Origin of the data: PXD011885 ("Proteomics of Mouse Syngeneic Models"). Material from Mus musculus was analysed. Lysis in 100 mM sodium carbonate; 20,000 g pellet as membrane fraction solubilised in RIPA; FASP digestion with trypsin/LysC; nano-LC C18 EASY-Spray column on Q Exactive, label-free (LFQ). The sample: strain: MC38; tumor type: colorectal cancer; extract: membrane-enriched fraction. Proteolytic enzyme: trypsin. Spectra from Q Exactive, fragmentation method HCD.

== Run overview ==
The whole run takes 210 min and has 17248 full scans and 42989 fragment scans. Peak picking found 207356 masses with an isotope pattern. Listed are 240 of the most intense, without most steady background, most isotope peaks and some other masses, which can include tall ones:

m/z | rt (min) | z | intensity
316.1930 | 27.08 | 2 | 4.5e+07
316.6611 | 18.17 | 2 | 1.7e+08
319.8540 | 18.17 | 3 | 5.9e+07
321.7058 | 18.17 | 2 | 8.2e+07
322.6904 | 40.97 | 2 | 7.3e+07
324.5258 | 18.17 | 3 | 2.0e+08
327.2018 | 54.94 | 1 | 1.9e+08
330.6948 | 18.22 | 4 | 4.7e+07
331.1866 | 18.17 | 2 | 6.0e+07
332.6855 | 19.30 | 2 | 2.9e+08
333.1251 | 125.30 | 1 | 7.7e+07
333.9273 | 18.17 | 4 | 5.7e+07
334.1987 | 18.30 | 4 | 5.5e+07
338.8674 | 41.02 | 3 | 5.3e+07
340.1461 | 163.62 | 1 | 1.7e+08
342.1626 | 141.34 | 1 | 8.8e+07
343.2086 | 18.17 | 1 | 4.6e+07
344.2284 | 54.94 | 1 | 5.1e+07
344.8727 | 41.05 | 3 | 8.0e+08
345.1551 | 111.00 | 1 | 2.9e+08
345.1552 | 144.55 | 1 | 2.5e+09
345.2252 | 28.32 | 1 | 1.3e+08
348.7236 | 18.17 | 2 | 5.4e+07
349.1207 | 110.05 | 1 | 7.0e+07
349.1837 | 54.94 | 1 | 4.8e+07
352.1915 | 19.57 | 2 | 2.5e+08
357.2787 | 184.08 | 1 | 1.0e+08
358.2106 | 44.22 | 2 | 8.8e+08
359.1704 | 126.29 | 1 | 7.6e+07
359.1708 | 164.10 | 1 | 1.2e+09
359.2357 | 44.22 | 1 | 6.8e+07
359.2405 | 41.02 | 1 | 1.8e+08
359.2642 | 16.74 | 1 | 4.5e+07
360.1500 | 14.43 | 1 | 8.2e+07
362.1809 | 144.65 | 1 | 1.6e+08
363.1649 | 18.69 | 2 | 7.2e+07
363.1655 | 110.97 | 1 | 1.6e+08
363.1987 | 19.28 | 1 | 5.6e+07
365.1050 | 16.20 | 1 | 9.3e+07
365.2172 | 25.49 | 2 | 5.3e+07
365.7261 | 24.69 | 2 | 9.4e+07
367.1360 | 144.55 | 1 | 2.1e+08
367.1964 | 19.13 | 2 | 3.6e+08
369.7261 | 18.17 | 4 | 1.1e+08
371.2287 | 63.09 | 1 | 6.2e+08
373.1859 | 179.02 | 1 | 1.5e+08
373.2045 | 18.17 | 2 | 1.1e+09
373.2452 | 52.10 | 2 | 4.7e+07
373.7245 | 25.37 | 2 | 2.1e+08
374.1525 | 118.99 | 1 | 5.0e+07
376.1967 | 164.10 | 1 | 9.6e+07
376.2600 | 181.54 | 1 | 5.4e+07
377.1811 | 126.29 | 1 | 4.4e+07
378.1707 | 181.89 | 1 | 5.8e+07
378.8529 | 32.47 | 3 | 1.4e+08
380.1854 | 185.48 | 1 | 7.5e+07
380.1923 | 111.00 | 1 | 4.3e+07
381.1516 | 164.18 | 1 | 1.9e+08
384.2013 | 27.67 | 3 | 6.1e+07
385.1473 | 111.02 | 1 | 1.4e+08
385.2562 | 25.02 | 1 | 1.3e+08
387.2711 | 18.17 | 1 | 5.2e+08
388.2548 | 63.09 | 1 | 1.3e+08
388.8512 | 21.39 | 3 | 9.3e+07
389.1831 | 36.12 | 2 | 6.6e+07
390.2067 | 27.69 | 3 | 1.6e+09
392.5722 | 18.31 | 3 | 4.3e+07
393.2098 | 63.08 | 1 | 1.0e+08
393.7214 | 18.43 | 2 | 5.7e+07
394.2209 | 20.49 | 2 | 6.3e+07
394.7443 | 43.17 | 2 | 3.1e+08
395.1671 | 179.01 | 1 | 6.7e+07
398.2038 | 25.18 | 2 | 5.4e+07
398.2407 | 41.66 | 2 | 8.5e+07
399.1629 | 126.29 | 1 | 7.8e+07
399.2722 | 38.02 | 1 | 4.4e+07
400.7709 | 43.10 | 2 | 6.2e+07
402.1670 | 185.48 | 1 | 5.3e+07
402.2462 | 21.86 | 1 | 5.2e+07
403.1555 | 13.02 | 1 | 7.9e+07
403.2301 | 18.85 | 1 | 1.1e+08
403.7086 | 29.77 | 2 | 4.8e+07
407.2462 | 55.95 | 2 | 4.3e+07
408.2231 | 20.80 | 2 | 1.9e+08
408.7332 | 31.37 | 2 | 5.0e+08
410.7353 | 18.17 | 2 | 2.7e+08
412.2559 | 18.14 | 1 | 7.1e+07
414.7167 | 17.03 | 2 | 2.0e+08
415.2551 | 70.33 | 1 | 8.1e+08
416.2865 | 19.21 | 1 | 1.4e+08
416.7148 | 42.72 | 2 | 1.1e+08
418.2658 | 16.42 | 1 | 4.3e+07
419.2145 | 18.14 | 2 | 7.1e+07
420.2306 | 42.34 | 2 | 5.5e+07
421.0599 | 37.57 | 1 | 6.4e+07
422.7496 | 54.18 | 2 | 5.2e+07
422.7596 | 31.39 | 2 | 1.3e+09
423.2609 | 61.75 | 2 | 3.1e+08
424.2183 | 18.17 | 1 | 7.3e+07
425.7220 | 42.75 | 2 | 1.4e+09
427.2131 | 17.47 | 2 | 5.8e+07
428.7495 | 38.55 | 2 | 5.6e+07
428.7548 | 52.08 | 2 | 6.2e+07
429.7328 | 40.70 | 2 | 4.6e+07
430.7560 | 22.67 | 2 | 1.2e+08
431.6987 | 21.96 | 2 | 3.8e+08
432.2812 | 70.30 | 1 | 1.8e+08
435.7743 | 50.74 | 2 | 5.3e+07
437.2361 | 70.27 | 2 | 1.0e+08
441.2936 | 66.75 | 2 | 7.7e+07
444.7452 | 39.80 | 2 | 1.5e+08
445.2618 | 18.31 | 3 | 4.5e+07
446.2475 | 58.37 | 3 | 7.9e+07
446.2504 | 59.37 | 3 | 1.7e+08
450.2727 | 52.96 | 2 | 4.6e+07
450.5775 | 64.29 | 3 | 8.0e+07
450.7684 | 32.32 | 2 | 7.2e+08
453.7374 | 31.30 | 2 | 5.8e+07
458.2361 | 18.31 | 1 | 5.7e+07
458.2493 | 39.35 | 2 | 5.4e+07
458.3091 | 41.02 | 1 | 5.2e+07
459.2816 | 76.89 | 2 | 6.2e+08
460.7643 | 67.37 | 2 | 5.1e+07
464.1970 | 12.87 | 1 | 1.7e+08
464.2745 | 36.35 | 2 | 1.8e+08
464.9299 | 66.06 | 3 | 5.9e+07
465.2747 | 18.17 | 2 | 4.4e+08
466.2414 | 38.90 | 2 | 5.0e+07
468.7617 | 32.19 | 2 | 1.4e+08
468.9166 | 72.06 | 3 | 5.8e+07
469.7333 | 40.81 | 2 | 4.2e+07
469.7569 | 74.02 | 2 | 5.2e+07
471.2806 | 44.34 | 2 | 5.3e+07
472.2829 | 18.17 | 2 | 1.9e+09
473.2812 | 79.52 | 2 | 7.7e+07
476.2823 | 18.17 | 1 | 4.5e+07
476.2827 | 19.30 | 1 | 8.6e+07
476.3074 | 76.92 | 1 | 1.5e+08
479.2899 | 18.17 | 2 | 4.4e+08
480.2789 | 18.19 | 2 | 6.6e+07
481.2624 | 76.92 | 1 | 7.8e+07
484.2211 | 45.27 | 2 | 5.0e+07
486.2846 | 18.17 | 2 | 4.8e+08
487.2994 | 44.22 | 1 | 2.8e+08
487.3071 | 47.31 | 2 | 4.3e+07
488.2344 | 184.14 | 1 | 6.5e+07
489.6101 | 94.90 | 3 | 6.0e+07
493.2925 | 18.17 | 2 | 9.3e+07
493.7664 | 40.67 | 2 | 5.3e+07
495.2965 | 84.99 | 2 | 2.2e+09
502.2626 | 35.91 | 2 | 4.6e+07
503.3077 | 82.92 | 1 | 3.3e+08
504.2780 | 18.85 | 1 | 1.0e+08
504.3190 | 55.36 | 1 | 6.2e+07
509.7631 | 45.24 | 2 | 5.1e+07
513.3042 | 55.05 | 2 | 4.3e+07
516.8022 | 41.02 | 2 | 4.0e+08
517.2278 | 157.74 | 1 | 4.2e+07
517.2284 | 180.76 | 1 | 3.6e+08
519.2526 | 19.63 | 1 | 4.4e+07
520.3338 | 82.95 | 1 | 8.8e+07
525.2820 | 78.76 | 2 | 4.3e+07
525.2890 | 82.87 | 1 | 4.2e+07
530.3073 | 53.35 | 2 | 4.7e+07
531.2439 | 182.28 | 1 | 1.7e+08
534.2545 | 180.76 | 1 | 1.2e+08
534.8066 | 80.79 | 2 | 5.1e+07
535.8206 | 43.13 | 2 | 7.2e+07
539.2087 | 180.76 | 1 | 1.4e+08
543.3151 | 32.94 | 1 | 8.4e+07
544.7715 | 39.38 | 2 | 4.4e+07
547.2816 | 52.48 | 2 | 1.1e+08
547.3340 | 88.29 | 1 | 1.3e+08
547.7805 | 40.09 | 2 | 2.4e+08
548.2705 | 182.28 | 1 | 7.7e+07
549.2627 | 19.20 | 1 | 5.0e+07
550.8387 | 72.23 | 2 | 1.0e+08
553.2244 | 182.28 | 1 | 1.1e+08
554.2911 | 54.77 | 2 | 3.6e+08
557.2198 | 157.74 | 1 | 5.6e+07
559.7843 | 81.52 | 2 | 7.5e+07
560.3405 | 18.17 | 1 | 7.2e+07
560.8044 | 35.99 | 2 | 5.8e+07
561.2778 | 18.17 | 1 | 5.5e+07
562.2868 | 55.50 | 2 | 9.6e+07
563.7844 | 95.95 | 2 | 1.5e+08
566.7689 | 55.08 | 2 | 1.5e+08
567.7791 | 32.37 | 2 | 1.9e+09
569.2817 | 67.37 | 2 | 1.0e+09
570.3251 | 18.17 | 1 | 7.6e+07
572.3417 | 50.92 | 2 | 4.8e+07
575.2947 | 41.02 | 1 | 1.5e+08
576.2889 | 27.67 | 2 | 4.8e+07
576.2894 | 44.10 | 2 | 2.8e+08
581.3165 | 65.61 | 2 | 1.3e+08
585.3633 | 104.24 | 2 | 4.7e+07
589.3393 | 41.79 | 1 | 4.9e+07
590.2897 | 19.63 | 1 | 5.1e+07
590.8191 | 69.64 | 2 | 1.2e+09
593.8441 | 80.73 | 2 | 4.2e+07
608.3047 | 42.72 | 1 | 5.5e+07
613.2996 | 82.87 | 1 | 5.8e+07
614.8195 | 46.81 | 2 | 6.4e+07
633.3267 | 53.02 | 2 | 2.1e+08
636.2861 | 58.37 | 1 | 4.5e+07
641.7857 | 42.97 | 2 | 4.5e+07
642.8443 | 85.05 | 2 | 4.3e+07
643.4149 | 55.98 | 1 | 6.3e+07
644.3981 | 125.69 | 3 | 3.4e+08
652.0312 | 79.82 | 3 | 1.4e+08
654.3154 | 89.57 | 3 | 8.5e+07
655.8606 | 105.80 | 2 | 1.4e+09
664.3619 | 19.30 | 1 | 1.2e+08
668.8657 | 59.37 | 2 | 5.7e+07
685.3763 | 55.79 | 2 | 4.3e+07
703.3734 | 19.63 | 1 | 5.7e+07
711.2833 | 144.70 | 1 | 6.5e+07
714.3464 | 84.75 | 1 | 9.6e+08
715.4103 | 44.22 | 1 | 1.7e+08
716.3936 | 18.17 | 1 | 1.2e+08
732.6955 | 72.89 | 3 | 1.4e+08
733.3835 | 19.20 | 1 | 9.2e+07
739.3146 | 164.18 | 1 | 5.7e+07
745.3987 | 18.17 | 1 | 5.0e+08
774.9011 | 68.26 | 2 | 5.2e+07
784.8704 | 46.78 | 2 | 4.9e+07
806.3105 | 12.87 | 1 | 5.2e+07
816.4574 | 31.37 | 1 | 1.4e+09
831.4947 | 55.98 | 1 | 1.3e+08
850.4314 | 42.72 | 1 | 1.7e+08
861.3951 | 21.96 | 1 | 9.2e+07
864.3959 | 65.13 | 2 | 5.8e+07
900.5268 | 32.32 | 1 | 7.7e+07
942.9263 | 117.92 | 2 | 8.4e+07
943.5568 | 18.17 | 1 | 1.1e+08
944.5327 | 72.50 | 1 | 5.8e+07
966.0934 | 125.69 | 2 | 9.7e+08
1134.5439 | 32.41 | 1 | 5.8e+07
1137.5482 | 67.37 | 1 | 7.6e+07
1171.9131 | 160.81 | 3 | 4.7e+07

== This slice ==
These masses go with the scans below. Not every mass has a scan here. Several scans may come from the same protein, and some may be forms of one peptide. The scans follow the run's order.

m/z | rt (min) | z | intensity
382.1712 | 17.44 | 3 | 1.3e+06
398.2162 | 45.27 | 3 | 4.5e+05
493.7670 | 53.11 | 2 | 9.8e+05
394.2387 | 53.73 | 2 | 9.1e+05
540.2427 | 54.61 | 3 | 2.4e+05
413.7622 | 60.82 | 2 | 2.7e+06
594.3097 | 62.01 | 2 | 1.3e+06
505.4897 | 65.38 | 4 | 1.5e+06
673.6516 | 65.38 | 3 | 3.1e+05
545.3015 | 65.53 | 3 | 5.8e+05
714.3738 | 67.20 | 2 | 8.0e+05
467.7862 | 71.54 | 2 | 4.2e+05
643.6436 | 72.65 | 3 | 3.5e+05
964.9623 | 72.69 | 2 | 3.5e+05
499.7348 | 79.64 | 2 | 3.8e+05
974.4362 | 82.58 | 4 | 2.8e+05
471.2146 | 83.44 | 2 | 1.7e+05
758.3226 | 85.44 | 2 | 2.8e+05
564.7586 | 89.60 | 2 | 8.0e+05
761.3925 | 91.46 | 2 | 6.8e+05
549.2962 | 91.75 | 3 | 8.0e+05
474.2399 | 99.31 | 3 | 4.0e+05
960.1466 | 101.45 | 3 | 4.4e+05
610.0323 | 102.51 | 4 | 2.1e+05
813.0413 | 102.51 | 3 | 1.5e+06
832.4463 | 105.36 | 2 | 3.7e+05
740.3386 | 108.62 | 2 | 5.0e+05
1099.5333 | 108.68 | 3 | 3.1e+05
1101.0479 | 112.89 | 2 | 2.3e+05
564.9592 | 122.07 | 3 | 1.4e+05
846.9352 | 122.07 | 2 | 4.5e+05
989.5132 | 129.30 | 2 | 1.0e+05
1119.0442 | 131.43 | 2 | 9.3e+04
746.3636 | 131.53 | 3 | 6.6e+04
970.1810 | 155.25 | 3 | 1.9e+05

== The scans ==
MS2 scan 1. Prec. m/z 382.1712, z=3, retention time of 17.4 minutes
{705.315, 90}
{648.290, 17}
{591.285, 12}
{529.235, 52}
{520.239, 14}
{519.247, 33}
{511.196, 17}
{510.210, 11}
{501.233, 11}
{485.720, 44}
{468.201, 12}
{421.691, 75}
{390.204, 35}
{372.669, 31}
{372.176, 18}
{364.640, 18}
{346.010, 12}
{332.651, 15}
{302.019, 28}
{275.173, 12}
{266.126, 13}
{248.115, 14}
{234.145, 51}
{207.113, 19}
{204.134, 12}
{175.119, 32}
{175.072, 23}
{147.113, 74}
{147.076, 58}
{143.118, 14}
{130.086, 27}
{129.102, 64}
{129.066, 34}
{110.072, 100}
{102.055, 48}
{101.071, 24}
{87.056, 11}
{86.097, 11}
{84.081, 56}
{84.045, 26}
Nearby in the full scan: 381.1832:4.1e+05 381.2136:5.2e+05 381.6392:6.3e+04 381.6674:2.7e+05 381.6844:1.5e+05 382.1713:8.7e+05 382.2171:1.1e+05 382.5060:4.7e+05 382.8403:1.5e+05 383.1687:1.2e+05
Proposed peptide: SSGAHGEEGSAR
Est. probability: 99%
Ions assigned: 175.119: y1 | 390.204: y4 | 519.247: y5 | 648.290: y6 | 705.315: y7 | 421.691: y8 2+ | 485.720: y10 2+ | 529.235: y11 2+ | 175.072: b2 | 147.076: a2 | 101.071: internal-GA-CO | 129.066: internal-GA | 266.126: internal-GAH | 84.045: immonium E-H2O | 102.055: immonium E | 110.072: immonium H

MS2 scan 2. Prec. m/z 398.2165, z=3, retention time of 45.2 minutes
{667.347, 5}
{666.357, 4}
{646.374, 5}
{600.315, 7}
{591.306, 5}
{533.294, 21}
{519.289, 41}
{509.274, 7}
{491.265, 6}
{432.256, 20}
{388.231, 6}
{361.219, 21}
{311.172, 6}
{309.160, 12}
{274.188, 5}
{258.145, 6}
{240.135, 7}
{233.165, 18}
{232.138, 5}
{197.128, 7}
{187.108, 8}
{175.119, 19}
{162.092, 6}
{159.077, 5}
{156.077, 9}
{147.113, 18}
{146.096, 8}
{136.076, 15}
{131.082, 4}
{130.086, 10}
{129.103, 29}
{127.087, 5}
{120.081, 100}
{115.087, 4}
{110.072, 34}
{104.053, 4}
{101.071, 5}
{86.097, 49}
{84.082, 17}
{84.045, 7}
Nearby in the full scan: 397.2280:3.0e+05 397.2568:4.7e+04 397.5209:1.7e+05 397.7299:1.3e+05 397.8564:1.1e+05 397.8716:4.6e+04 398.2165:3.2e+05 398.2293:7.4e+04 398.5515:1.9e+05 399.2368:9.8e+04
Proposed peptide: EKAPTFSASVR
Est. probability: 99%
Ions assigned: 175.119: y1 | 274.188: y2 | 361.219: y3 | 432.256: y4 | 519.289: y5 | 666.357: y6 | 258.145: b2 | 240.135: b2-H2O | 311.172: b3-H2O | 509.274: b5-H2O | 131.082: internal-SA-CO | 159.077: internal-SA | 187.108: internal-SV | 84.045: immonium E-H2O | 84.082: immonium K-NH3 | 120.081: immonium F

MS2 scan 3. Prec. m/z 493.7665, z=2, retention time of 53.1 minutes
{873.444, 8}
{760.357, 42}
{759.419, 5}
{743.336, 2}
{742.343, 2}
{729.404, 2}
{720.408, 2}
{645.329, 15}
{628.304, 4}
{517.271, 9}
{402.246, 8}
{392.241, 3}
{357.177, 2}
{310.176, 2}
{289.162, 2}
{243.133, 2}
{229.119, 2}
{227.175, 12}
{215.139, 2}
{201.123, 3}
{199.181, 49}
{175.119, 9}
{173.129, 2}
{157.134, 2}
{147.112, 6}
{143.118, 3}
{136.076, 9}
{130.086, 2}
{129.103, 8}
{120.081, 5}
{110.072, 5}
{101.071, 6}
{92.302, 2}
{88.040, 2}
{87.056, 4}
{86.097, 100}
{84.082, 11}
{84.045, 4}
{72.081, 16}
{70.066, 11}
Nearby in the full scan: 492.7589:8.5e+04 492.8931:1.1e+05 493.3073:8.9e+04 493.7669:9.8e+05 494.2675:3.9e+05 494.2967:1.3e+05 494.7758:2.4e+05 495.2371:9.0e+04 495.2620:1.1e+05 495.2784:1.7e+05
Proposed peptide: LLDQDLNR
Est. probability: 99%
Ions assigned: 175.119: y1 | 289.162: y2 | 402.246: y3 | 517.271: y4 | 645.329: y5 | 760.357: y6 | 873.444: y7 | 227.175: b2 | 628.304: y5-NH3 | 742.343: y6-H2O | 743.336: y6-NH3 | 199.181: a2 | 201.123: internal-LD-CO | 229.119: internal-LD | 357.177: internal-LDQ | 84.045: immonium Q-NH3 | 86.097: immonium L/I | 87.056: immonium N | 88.040: immonium D | 101.071: immonium Q

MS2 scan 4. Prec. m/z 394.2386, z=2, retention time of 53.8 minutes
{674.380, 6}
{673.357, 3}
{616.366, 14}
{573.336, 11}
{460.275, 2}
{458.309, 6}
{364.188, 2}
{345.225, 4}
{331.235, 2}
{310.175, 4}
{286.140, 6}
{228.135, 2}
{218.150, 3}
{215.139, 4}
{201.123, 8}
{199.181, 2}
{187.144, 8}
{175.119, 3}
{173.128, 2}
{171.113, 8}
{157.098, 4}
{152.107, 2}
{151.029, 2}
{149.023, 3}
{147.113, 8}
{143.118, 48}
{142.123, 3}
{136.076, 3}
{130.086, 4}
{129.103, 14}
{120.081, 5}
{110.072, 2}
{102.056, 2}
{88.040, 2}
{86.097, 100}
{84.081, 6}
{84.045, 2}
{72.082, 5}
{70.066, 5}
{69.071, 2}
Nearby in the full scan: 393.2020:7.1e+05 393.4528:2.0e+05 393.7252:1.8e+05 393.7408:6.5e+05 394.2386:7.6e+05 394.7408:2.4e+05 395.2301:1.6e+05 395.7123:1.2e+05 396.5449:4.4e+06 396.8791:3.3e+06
Proposed peptide: LTDIGIR
Est. probability: 98%
Ions assigned: 175.119: y1 | 345.225: y3 | 458.309: y4 | 573.336: y5 | 674.380: y6 | 215.139: b2 | 187.144: a2 | 143.118: internal-IG-CO | 171.113: internal-IG | 286.140: internal-DIG | 86.097: immonium L/I | 88.040: immonium D

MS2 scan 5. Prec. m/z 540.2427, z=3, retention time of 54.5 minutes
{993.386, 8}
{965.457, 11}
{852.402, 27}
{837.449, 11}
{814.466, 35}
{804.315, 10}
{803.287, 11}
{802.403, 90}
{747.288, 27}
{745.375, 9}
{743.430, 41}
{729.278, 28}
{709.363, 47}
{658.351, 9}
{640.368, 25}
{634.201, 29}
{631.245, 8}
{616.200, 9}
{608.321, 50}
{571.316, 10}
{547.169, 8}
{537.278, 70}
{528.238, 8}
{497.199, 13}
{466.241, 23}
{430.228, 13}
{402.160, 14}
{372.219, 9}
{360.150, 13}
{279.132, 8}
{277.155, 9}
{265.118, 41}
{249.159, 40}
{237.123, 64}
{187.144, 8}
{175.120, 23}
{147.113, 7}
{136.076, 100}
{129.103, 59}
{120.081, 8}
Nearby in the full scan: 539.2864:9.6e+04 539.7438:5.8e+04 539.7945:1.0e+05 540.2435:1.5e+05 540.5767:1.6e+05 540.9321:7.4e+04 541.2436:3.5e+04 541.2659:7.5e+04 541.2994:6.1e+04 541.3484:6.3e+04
Proposed peptide: C[+39.9949]EHHSLYTAAQYR
Est. probability: 70%
Ions assigned: 175.120: y1 | 466.241: y3 | 537.278: y4 | 608.321: y5 | 709.363: y6 | 547.169: b4 | 634.201: b5 | 747.288: b6 | 616.200: b5-H2O | 729.278: b6-H2O | 993.386: b8-H2O | 497.199: b8-H2O 2+ | 237.123: internal-YT-CO | 249.159: internal-LY-CO | 265.118: internal-YT | 277.155: internal-LY | 136.076: immonium Y

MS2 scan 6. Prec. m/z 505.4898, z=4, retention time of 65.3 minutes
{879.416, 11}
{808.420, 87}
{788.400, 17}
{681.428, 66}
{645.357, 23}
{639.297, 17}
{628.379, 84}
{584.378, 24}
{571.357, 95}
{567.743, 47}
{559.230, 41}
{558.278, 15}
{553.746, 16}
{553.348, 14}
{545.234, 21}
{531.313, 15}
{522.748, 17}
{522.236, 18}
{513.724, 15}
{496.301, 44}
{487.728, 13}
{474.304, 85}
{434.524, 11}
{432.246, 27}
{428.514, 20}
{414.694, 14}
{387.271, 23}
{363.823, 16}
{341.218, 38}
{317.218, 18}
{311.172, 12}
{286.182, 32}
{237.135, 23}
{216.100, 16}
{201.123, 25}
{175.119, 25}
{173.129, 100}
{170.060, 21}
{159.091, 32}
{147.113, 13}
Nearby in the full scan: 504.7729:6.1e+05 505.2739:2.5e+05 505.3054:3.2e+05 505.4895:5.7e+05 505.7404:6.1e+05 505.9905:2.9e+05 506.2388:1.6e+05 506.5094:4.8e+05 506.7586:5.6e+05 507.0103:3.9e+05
Proposed peptide: WEALHAHEC[+57.0215]PC[+57.0215]GPSLVR
Est. probability: 99%
Ions assigned: 175.119: y1 | 387.271: y3 | 474.304: y4 | 571.357: y5 | 286.182: y5 2+ | 628.379: y6 | 487.728: b8 2+ | 567.743: b9 2+ | 553.348: y5-H2O | 159.091: immonium W

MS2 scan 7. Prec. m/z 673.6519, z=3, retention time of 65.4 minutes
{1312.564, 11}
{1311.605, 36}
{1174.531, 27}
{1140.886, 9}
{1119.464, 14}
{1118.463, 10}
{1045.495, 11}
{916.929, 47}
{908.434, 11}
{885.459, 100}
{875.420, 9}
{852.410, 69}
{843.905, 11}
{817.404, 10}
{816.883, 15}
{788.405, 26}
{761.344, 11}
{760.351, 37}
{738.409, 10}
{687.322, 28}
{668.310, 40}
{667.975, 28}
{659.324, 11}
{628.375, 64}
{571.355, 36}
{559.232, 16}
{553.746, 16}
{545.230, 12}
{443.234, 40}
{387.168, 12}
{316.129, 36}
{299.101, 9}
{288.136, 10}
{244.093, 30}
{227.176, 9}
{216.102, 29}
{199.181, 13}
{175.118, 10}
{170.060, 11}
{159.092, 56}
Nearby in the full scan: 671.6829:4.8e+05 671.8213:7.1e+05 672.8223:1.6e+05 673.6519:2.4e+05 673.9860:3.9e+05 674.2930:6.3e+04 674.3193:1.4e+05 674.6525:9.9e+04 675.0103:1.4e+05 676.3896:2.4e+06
The same neutral mass as scan 6, at another charge and at about the same time. Shared peaks include scan 6's y1, y5 and y6.
Proposed peptide: WEALHAHEC[+57.0215]PC[+57.0215]GPSLVR
Est. probability: 99%
Ions assigned: 175.118: y1 | 571.355: y5 | 628.375: y6 | 788.405: y7 | 885.459: y8 | 443.234: y8 2+ | 1045.495: y9 | 1174.531: y10 | 1311.605: y11 | 760.351: y13 2+ | 816.883: y14 2+ | 852.410: y15 2+ | 916.929: y16 2+ | 316.129: b2 | 387.168: b3 | 843.905: y15-NH3 2+ | 288.136: a2 | 667.975: p-NH3 3+ | 159.092: immonium W | 668.310: p-NH3 3+ isotope

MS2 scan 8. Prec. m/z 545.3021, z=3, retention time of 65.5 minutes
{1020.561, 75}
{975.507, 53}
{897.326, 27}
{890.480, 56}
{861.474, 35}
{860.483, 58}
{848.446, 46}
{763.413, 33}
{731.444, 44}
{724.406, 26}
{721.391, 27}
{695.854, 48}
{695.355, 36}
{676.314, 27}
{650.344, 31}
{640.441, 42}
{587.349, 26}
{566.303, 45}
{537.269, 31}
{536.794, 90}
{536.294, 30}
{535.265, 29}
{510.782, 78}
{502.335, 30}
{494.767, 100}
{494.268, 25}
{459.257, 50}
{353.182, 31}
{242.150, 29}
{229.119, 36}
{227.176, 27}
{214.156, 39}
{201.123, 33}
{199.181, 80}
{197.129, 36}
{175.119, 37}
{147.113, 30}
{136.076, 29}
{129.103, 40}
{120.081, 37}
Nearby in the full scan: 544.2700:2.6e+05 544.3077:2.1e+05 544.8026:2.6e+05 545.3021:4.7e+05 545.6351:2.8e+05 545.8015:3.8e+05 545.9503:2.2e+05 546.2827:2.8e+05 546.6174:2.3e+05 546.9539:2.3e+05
Proposed peptide: LLQMQPAQHGEIIR
Est. probability: 90%
Ions assigned: 175.119: y1 | 587.349: y5 | 724.406: y6 | 1020.561: y9 | 510.782: y9 2+ | 227.176: b2 | 566.303: y10-NH3 2+ | 695.355: y12-H2O 2+ | 695.854: y12-NH3 2+ | 721.391: b13-H2O 2+ | 199.181: a2

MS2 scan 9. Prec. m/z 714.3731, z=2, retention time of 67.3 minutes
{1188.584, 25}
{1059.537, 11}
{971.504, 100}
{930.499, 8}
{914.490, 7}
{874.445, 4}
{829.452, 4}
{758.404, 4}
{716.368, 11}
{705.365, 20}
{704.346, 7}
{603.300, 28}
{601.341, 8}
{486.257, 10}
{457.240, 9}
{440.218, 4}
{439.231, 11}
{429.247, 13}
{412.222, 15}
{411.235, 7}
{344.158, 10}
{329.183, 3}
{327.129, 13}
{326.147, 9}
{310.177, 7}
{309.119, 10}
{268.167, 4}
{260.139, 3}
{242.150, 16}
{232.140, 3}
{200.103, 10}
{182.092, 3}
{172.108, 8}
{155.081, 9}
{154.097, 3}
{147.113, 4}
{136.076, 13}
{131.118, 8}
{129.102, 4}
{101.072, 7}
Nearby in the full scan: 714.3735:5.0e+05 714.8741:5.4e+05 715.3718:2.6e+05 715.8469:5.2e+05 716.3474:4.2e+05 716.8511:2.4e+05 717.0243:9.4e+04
Proposed peptide: QASGIPGLTPTEEK
Est. probability: 99%
Ions assigned: 147.113: y1 | 603.300: y5 | 704.346: y6 | 874.445: y8 | 971.504: y9 | 486.257: y9 2+ | 200.103: b2 | 344.158: b4 | 457.240: b5 | 129.102: y1-H2O | 182.092: b2-H2O | 326.147: b4-H2O | 327.129: b4-NH3 | 439.231: b5-H2O | 440.218: b5-NH3 | 101.072: a1 | 172.108: a2 | 429.247: a5 | 705.365: p-H2O 2+ | 155.081: internal-PG | 268.167: internal-GIP | 329.183: internal-ASGI

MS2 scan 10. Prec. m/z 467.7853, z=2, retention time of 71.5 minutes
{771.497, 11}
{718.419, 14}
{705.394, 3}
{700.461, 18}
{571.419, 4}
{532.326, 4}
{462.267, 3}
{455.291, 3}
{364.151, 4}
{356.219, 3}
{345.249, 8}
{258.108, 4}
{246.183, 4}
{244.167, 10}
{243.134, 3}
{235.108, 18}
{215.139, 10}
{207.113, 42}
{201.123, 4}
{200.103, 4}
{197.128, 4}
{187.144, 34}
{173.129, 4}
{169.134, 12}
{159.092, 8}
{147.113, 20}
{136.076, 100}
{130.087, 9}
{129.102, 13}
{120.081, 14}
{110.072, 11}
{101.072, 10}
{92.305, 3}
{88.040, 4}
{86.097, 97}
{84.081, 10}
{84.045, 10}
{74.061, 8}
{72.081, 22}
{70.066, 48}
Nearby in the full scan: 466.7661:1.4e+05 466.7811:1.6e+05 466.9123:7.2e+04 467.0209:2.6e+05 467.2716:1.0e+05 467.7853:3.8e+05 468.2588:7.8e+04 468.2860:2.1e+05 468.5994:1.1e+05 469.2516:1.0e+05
Proposed peptide: YAELIVVK
Est. probability: 99%
Ions assigned: 147.113: y1 | 246.183: y2 | 345.249: y3 | 571.419: y5 | 700.461: y6 | 771.497: y7 | 235.108: b2 | 364.151: b3 | 129.102: y1-H2O | 130.087: y1-NH3 | 207.113: a2 | 215.139: internal-EL-CO | 243.134: internal-EL | 356.219: internal-ELI | 72.081: immonium V | 84.045: immonium E-H2O | 84.081: immonium K-NH3 | 86.097: immonium L/I | 136.076: immonium Y

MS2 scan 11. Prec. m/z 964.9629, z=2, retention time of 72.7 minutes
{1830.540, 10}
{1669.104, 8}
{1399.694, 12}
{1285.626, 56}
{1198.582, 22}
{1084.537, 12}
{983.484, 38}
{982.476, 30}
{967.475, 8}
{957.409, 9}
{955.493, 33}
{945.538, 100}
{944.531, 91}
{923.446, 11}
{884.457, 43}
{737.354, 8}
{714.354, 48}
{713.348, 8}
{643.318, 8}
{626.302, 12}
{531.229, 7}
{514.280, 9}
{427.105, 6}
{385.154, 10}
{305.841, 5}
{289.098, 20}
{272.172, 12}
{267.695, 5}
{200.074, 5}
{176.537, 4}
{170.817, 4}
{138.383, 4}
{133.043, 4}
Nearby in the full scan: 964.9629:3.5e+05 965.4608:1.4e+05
Proposed peptide: EIC[+57.0215]QLSNEAGIAENQPR
Est. probability: 99%
Ions assigned: 272.172: y2 | 514.280: y4 | 643.318: y5 | 714.354: y6 | 884.457: y8 | 955.493: y9 | 1084.537: y10 | 1198.582: y11 | 1285.626: y12 | 531.229: b4 | 385.154: b3-H2O | 626.302: b5-H2O | 957.409: b8-NH3 | 289.098: internal-C[+57.0215]Q | 133.043: immonium C(cam)

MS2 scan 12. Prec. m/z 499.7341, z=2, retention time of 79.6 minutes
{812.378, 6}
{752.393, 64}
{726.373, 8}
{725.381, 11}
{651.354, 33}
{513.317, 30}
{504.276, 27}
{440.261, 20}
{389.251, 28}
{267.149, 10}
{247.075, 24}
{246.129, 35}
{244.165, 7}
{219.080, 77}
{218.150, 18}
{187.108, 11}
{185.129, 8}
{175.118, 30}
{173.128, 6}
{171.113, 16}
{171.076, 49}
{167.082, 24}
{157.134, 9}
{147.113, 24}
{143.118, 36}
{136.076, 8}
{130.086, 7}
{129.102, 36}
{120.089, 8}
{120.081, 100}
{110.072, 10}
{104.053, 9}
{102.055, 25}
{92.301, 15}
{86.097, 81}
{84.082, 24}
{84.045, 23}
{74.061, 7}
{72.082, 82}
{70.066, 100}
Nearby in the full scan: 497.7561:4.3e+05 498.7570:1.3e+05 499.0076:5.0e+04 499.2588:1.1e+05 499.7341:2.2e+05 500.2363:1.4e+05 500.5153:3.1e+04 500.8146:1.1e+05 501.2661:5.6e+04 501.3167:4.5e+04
Proposed peptide: DMTFDTLR
Est. probability: 99%
Ions assigned: 175.118: y1 | 389.251: y3 | 504.276: y4 | 752.393: y6 | 247.075: b2 | 219.080: a2 | 74.061: immonium T | 86.097: immonium L/I | 104.053: immonium M | 120.081: immonium F

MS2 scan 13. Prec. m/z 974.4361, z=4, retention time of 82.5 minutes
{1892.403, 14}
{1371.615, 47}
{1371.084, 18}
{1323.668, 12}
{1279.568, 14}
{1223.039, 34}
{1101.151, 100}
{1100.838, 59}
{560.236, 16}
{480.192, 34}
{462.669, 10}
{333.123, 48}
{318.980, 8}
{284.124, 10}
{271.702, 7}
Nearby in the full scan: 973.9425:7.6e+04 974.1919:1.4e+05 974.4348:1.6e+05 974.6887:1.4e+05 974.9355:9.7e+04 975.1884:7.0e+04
Proposed peptide: SNMFIPGEEFPAQPQQQHSHQGLDDDSQPAENGEK selected as M+2
Est. probability: 50%
Ions assigned: 1223.039: y22 2+ | 333.123: b3 | 480.192: b4 | 284.124: internal-PGE | 560.236: internal-PGEEF

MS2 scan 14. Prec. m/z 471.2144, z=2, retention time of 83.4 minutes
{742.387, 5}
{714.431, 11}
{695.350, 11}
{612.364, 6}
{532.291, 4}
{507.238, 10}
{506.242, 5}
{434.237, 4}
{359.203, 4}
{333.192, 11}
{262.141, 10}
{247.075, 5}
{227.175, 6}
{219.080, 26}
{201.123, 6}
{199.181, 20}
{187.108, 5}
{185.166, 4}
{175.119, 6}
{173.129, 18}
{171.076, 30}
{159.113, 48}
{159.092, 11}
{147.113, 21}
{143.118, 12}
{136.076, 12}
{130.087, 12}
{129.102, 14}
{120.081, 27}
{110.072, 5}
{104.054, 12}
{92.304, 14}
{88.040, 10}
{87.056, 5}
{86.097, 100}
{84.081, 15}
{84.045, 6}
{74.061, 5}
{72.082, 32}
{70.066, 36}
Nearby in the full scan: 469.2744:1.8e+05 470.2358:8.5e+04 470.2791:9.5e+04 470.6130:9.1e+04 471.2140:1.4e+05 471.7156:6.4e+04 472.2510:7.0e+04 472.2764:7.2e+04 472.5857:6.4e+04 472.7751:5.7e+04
Proposed peptide: DMNFTWK
Est. probability: 95%
Ions assigned: 147.113: y1 | 333.192: y2 | 434.237: y3 | 695.350: y5 | 247.075: b2 | 129.102: y1-H2O | 130.087: y1-NH3 | 88.040: a1 | 219.080: a2 | 74.061: immonium T | 84.081: immonium K-NH3 | 87.056: immonium N | 104.054: immonium M | 120.081: immonium F | 159.092: immonium W

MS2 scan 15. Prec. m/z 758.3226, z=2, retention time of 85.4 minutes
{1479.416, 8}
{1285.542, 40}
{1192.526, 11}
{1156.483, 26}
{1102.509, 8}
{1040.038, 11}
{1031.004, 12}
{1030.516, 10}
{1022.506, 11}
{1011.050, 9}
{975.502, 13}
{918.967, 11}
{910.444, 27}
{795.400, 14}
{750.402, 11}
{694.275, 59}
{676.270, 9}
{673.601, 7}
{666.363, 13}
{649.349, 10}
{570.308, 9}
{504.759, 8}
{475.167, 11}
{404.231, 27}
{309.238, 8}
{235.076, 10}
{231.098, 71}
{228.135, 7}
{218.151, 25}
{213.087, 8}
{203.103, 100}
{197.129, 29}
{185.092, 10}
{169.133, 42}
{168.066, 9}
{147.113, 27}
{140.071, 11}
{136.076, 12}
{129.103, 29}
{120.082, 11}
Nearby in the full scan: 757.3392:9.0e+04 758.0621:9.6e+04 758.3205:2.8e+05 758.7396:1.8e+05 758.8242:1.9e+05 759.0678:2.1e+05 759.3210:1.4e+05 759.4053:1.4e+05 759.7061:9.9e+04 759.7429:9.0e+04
Proposed peptide: TEEDMDEYVWAK
Est. probability: 99%
Ions assigned: 147.113: y1 | 218.151: y2 | 404.231: y3 | 666.363: y5 | 795.400: y6 | 910.444: y7 | 1156.483: y9 | 1285.542: y10 | 231.098: b2 | 475.167: b4 | 129.103: y1-H2O | 213.087: b2-H2O | 203.103: a2 | 136.076: immonium Y

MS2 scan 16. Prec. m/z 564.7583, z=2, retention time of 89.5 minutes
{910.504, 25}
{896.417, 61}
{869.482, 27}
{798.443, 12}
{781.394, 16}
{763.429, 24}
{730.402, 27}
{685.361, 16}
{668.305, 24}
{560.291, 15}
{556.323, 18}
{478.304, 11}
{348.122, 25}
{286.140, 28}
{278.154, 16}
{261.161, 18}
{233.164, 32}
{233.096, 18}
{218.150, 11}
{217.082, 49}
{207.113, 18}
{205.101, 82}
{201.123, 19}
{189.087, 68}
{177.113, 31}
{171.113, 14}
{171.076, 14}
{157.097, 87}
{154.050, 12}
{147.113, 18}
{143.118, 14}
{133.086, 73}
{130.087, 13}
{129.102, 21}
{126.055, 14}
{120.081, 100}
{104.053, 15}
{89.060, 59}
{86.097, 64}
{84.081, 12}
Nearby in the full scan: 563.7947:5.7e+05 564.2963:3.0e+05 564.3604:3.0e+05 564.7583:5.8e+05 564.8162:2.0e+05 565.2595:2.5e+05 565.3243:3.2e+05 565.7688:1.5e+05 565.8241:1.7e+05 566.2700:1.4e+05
Proposed peptide: TMDIFNEMK
Est. probability: 99%
Ions assigned: 147.113: y1 | 278.154: y2 | 668.305: y5 | 781.394: y6 | 896.417: y7 | 233.096: b2 | 348.122: b3 | 129.102: y1-H2O | 130.087: y1-NH3 | 205.101: a2 | 84.081: immonium K-NH3 | 86.097: immonium L/I | 104.053: immonium M | 120.081: immonium F

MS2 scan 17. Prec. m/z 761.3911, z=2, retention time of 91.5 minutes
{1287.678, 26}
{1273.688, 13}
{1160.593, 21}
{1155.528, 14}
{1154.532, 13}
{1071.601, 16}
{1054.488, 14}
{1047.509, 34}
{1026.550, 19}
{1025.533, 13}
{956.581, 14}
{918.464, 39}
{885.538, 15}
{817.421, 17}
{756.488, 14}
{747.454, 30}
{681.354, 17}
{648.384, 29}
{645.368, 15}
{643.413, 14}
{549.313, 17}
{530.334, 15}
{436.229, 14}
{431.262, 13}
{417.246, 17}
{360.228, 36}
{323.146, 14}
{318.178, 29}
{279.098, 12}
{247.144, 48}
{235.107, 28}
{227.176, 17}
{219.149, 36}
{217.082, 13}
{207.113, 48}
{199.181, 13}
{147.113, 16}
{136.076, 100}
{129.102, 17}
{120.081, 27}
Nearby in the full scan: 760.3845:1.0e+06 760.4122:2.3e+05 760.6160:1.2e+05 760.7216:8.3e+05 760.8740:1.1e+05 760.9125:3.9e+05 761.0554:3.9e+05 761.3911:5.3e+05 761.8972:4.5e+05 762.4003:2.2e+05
Proposed peptide: YASEDAELLLVGNK
Est. probability: 90%
Ions assigned: 147.113: y1 | 318.178: y3 | 417.246: y4 | 530.334: y5 | 643.413: y6 | 756.488: y7 | 885.538: y8 | 956.581: y9 | 1071.601: y10 | 1287.678: y12 | 235.107: b2 | 129.102: y1-H2O | 207.113: a2 | 136.076: immonium Y
Probable second peptide in the scan: GAHGIIVVYDVTDQESYANVK (3+), giving 323.146: b4 | 431.262: y4 | 436.229: b5 | 549.313: b6 | 648.384: b7 | 681.354: y6 | 747.454: b8 | 1154.532: y10

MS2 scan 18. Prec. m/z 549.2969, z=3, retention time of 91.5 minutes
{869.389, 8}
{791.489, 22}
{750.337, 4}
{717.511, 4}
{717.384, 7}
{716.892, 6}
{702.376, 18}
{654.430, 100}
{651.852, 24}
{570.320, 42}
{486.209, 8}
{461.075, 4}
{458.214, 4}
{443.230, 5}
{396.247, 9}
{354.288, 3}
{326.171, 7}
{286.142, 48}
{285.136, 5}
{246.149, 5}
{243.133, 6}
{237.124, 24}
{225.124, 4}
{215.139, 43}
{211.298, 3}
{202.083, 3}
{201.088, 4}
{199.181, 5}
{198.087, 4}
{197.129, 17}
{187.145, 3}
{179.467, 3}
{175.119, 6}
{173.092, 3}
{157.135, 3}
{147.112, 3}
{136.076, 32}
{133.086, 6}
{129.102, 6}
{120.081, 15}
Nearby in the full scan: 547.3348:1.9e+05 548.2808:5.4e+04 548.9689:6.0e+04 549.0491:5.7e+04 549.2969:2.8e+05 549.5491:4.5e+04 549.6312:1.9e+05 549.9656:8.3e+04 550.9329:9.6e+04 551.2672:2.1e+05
Proposed peptide: ELTYSNFHPLLVGR
Est. probability: 90%
Ions assigned: 175.119: y1 | 654.430: y6 | 791.489: y7 | 396.247: y7 2+ | 570.320: y10 2+ | 651.852: y11 2+ | 702.376: y12 2+ | 243.133: b2 | 225.124: b2-H2O | 326.171: b3-H2O | 215.139: a2 | 202.083: internal-SN | 285.136: internal-FH | 486.209: internal-SNFH | 120.081: immonium F | 136.076: immonium Y

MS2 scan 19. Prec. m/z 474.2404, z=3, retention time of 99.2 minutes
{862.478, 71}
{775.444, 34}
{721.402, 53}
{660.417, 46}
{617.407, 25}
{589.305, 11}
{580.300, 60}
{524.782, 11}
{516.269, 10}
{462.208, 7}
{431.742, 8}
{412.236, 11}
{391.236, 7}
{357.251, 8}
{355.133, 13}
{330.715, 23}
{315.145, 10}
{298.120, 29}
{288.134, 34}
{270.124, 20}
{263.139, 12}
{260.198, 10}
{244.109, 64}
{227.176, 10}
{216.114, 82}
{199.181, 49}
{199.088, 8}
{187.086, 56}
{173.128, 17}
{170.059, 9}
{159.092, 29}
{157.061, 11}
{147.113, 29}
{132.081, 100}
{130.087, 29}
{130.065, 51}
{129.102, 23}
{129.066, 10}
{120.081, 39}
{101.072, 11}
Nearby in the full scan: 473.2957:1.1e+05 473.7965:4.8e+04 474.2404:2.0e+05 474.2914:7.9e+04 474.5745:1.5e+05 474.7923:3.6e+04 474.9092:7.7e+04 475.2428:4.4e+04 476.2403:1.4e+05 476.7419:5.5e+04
Proposed peptide: GWEWSDFRPLK
Est. probability: 99%
Ions assigned: 147.113: y1 | 260.198: y2 | 357.251: y3 | 660.417: y5 | 330.715: y5 2+ | 775.444: y6 | 862.478: y7 | 431.742: y7 2+ | 524.782: y8 2+ | 589.305: y9 2+ | 244.109: b2 | 129.102: y1-H2O | 130.087: y1-NH3 | 516.269: y8-NH3 2+ | 580.300: y9-H2O 2+ | 216.114: a2 | 120.081: immonium F | 159.092: immonium W

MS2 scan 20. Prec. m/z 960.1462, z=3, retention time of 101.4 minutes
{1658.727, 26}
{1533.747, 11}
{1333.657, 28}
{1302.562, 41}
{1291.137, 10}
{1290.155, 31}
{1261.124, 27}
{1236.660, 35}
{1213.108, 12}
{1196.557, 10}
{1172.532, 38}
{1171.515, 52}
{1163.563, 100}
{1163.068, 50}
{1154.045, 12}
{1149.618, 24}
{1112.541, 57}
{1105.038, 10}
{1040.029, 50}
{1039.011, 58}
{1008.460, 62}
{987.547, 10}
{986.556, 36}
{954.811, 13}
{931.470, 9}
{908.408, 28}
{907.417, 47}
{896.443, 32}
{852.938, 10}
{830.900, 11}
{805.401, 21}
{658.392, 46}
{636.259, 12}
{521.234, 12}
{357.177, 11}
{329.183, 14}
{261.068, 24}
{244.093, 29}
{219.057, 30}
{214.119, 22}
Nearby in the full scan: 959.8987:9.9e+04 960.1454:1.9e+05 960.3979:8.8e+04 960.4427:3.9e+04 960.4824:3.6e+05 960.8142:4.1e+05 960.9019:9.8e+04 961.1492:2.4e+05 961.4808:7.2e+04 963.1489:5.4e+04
Proposed peptide: VNSGPVTFSQASGIC[+57.0215]HSYGGTLPSVLSR
Est. probability: 90%
Ions assigned: 658.392: y6 | 986.556: y10 | 1149.618: y11 | 1236.660: y12 | 1533.747: y14 | 931.470: y18 2+ | 1039.011: y20 2+ | 1112.541: y21 2+ | 1163.068: y22 2+ | 1261.124: y24 2+ | 214.119: b2 | 1154.045: y22-H2O 2+ | 329.183: internal-ASGI | 1163.563: y22 2+ isotope

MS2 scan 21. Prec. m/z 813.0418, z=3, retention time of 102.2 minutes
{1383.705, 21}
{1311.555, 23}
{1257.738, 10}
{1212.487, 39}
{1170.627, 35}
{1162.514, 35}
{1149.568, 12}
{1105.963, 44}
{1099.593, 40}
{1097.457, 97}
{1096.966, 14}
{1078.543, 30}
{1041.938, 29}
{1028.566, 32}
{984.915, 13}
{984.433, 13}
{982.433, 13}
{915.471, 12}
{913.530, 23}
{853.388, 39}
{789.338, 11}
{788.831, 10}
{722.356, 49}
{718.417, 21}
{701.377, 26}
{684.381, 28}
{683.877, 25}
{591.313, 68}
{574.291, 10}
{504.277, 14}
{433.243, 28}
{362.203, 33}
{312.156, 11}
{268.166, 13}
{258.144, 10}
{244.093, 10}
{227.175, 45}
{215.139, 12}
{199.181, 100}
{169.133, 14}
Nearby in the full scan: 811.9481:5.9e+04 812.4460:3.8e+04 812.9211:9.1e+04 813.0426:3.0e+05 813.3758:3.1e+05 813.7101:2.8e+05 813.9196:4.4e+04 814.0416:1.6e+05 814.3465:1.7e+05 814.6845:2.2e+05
Proposed peptide: ILQDYVEHQVDDEMMSAASQK
Est. probability: 99%
Ions assigned: 362.203: y3 | 433.243: y4 | 504.277: y5 | 591.313: y6 | 722.356: y7 | 853.388: y8 | 982.433: y9 | 1097.457: y10 | 1212.487: y11 | 1311.555: y12 | 788.831: y14 2+ | 984.433: y17 2+ | 1041.938: y18 2+ | 1105.963: y19 2+ | 1162.514: y20 2+ | 227.175: b2 | 258.144: y2-NH3 | 574.291: y6-NH3 | 1096.966: y19-H2O 2+ | 199.181: a2 | 244.093: internal-QD | 789.338: y14 2+ isotope

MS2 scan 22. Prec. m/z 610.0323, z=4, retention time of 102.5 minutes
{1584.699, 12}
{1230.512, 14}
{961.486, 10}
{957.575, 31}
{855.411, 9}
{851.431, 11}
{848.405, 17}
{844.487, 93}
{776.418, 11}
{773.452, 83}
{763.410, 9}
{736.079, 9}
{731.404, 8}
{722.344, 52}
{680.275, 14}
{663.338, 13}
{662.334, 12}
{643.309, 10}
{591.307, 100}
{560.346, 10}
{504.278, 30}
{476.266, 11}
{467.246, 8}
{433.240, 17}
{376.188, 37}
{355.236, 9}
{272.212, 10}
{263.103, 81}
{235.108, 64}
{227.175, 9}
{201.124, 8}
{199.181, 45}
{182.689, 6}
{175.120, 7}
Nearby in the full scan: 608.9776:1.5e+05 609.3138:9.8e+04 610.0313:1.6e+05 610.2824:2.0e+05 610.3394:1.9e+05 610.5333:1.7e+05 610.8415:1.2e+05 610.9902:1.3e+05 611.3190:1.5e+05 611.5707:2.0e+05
Same neutral mass as scan 21, in a different charge state and at about the same time. The peaks in common include scan 21's b2, y4, y5, y6 and y7.
Proposed peptide: ILQDYVEHQVDDEMMSAASQK
Est. probability: 90%
Ions assigned: 433.240: y4 | 504.278: y5 | 591.307: y6 | 722.344: y7 | 227.175: b2 | 355.236: b3 | 1584.699: b13 | 199.181: a2

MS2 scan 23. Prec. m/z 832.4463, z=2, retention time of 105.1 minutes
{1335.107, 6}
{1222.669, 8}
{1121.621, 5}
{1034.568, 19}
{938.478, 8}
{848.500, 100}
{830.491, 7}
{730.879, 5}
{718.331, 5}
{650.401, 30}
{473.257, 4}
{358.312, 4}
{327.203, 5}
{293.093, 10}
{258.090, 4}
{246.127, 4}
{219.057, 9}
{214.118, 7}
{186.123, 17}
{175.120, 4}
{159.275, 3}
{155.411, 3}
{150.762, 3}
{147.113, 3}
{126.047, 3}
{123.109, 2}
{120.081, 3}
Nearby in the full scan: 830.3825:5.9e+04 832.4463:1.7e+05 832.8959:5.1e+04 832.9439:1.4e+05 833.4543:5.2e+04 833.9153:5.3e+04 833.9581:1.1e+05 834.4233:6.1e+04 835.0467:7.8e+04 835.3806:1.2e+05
Proposed peptide: NVLDTSWPTPPPALR
Est. probability: 99%
Ions assigned: 175.120: y1 | 650.401: y6 | 848.500: y8 | 1034.568: y9 | 1121.621: y10 | 1222.669: y11 | 214.118: b2 | 327.203: b3 | 830.491: y8-H2O | 186.123: a2

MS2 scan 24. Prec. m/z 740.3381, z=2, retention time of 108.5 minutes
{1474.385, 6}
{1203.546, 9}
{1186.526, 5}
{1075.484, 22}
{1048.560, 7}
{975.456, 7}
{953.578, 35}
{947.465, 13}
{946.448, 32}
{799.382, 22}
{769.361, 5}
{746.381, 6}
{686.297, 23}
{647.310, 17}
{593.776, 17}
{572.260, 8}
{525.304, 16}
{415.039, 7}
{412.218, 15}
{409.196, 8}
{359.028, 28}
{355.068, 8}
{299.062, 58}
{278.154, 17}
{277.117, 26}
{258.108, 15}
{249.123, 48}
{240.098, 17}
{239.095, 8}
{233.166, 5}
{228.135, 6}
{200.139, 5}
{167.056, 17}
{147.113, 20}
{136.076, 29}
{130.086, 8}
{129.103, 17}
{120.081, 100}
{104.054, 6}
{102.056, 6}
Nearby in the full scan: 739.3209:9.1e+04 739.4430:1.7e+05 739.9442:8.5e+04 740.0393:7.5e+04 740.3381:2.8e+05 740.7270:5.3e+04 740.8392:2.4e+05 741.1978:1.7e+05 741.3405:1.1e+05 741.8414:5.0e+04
Proposed peptide: FEQEFLNYMMK
Est. probability: 99%
Ions assigned: 147.113: y1 | 278.154: y2 | 409.196: y3 | 572.260: y4 | 686.297: y5 | 799.382: y6 | 946.448: y7 | 1075.484: y8 | 1203.546: y9 | 277.117: b2 | 129.103: y1-H2O | 130.086: y1-NH3 | 1186.526: y9-NH3 | 593.776: y9-NH3 2+ | 249.123: a2 | 200.139: internal-LN-CO | 228.135: internal-LN | 240.098: internal-EQ-H2O | 258.108: internal-EQ | 102.056: immonium E | 104.054: immonium M | 120.081: immonium F | 136.076: immonium Y

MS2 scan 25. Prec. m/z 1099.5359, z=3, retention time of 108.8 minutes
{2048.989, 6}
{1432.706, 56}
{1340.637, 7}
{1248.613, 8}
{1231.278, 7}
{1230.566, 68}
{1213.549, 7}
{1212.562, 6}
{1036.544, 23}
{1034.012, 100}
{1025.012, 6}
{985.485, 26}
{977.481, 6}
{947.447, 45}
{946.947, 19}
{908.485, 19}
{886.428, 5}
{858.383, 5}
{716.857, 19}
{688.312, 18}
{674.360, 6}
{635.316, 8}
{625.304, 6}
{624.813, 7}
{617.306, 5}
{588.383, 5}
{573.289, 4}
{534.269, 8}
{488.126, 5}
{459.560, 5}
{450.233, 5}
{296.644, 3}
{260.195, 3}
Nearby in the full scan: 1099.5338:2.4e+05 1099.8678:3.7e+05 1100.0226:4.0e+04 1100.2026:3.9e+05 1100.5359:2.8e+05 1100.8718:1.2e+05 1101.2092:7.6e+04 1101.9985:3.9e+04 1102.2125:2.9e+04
Proposed peptide: DKESLDPSNLMPPPNQTPSPDQPFTLSTSR
Est. probability: 90%
Ions assigned: 450.233: y4 | 908.485: y8 | 1036.544: y9 | 1248.613: y11 | 624.813: y11 2+ | 1432.706: y13 | 716.857: y13 2+ | 985.485: y18 2+ | 1034.012: y19 2+ | 573.289: b5 | 688.312: b6 | 1230.566: b11 | 1025.012: y19-H2O 2+ | 1212.562: b11-H2O | 1213.549: b11-NH3 | 534.269: internal-PPPNQ | 635.316: internal-PPPNQT

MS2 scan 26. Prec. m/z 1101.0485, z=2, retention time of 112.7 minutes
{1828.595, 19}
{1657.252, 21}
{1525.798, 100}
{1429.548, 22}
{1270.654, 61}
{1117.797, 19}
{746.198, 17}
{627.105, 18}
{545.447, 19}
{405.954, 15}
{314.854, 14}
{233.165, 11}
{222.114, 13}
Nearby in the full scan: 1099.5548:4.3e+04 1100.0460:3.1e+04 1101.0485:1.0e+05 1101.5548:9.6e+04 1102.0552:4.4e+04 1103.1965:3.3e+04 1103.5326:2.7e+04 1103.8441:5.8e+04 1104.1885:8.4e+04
Proposed peptide: FLNWDPGTPVAPVIGGSSC[+57.0215]AR
Est. probability: 60%
Ions assigned: 1270.654: y13 | 1525.798: y16 | 233.165: a2

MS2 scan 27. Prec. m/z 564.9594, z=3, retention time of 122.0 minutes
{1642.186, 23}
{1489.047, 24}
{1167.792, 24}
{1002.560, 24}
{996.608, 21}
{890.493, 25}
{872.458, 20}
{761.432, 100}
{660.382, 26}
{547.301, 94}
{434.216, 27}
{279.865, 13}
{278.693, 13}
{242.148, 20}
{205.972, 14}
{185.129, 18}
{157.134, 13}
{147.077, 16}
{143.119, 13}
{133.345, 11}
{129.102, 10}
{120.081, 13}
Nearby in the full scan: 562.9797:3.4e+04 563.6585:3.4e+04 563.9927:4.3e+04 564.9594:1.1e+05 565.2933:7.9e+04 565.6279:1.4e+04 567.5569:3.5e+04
Proposed peptide: SSSENSVLQTLLQMR
Est. probability: 90%
Ions assigned: 434.216: y3 | 547.301: y4 | 660.382: y5 | 761.432: y6 | 1002.560: y8 | 872.458: y7-NH3 | 147.077: a2 | 242.148: internal-LQ

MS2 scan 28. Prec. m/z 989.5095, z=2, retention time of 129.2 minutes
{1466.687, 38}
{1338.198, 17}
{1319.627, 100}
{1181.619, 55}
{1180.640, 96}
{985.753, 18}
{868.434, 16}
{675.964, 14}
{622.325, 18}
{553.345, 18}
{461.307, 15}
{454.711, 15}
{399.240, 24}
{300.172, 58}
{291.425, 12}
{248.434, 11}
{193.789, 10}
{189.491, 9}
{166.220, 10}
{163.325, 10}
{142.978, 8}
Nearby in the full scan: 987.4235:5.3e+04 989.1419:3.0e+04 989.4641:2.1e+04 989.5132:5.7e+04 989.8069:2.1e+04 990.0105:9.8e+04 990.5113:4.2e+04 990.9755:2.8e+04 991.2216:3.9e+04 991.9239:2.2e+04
Proposed peptide: LWVIFPGEEGLDYGGVAR
Est. probability: 90%
Ions assigned: 1319.627: y13 | 1466.687: y14 | 300.172: b2 | 399.240: b3

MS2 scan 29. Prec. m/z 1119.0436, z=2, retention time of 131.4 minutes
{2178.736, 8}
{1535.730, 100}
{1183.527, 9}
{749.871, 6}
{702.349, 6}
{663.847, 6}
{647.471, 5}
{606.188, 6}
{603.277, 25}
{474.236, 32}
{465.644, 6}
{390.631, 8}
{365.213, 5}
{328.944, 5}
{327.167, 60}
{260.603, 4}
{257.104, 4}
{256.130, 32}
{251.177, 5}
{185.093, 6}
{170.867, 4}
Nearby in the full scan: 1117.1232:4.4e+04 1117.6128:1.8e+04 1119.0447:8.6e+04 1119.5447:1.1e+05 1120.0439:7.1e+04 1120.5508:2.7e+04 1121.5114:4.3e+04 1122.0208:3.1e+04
Proposed peptide: [+42.0106]-AAAAFEVPAALTTSESTMAAER
Est. probability: 90%
Ions assigned: 1183.527: y11 | 1535.730: y15 | 185.093: b2 | 256.130: b3 | 327.167: b4 | 474.236: b5 | 603.277: b6 | 702.349: b7

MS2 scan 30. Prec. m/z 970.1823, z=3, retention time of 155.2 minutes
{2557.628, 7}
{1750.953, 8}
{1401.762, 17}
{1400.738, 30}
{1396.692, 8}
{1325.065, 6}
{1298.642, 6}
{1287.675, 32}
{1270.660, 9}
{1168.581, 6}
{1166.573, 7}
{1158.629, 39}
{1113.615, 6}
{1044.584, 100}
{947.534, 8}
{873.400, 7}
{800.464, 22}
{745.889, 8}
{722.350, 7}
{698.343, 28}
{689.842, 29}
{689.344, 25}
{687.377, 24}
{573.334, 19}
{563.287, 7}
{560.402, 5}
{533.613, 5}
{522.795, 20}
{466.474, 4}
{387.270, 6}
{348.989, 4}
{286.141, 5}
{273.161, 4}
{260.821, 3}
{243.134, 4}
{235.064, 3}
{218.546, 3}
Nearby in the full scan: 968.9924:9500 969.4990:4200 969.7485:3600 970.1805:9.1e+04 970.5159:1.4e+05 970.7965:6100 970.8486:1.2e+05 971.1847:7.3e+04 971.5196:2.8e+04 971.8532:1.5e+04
Proposed peptide: LGDPAEYAHLVQTIIENPFLNGEVIR
Est. probability: 90%
Ions assigned: 387.270: y3 | 573.334: y5 | 687.377: y6 | 800.464: y7 | 947.534: y8 | 1044.584: y9 | 522.795: y9 2+ | 1158.629: y10 | 1287.675: y11 | 1400.738: y12 | 286.141: b3 | 1166.573: b11 | 698.343: b13 2+ | 1168.581: b21 2+ | 1270.660: y11-NH3 | 689.344: b13-H2O 2+ | 689.842: b13-NH3 2+ | 745.889: b14-H2O 2+ | 243.134: internal-IE

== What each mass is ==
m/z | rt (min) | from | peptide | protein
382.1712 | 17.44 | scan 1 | SSGAHGEEGSAR | Cox6a1
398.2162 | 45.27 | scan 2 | EKAPTFSASVR | Acin1
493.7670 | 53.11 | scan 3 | LLDQDLNR | Pop1
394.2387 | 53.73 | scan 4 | LTDIGIR | a variant or close relative of Acadl
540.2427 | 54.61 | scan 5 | C[+39.9949]EHHSLYTAAQYR (uncertain) | Ly75, if the peptide is right
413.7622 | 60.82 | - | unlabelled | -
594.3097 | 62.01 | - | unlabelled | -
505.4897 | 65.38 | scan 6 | WEALHAHEC[+57.0215]PC[+57.0215]GPSLVR | Hccs
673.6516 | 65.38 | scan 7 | WEALHAHEC[+57.0215]PC[+57.0215]GPSLVR | Hccs
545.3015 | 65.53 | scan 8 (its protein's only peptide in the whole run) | LLQMQPAQHGEIIR | Ap3b1 (rests on one peptide)
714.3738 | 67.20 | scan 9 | QASGIPGLTPTEEK | Cyp20a1
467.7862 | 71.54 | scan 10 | YAELIVVK | Pcdh18
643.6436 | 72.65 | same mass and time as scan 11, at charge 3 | EIC[+57.0215]QLSNEAGIAENQPR | Pop1
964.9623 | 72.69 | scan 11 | EIC[+57.0215]QLSNEAGIAENQPR | Pop1
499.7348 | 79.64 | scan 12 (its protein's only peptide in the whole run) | DMTFDTLR | Mmgt2 (rests on one peptide)
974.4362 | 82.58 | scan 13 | SNMFIPGEEFPAQPQQQHSHQGLDDDSQPAENGEK selected as M+2 (uncertain) | Pcdh18, if the peptide is right
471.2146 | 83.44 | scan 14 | DMNFTWK | Tmem181a
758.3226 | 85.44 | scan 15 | TEEDMDEYVWAK | Mrps35
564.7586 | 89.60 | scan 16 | TMDIFNEMK | Rtn4
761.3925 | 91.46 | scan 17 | YASEDAELLLVGNK | Rab12
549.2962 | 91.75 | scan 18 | ELTYSNFHPLLVGR | Ly75
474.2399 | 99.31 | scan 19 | GWEWSDFRPLK | Ly75
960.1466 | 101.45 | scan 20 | VNSGPVTFSQASGIC[+57.0215]HSYGGTLPSVLSR | Ly75
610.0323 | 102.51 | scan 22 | ILQDYVEHQVDDEMMSAASQK | Asns
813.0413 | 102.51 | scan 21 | ILQDYVEHQVDDEMMSAASQK | Asns
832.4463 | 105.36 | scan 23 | NVLDTSWPTPPPALR | Myo1c
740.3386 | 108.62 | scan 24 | FEQEFLNYMMK | Ly75
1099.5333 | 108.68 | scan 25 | DKESLDPSNLMPPPNQTPSPDQPFTLSTSR | Hccs
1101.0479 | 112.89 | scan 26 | FLNWDPGTPVAPVIGGSSC[+57.0215]AR (uncertain) | Ly75, if the peptide is right
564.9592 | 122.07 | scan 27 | SSSENSVLQTLLQMR | Mrps35
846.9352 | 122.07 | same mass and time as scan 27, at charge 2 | SSSENSVLQTLLQMR | Mrps35
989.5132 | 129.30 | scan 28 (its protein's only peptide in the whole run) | LWVIFPGEEGLDYGGVAR | Itch (rests on one peptide)
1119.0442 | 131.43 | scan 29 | [+42.0106]-AAAAFEVPAALTTSESTMAAER | Ddx20
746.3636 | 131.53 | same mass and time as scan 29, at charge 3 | [+42.0106]-AAAAFEVPAALTTSESTMAAER | Ddx20
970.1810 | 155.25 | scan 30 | LGDPAEYAHLVQTIIENPFLNGEVIR | Hsd17b10

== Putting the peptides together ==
- Scans 3 and 11: 2 peptides of Processing of 1, ribonuclease P/MRP family, (S. cerevisiae) (Pop1, Q8K205). These scans cover residues 597-604 and 779-795 of its 1045 residues.
- Scans 6, 7 and 25: 2 peptides of Holocytochrome c-type synthase (Hccs, P53702). These scans cover residues 79-108 and 172-188 of its 272 residues.
- Scans 15 and 27: 2 peptides of Small ribosomal subunit protein mS35 (Mrps35, Q8BJZ4). These scans cover residues 241-267 of its 320 residues.
- Scans 18, 19, 20 and 24: 4 peptides of Lymphocyte antigen 75 (Ly75, Q60767). These scans cover residues 288-298, 536-546, 967-994 and 1031-1044 of its 1723 residues. Scans 5 and 26 may belong here too.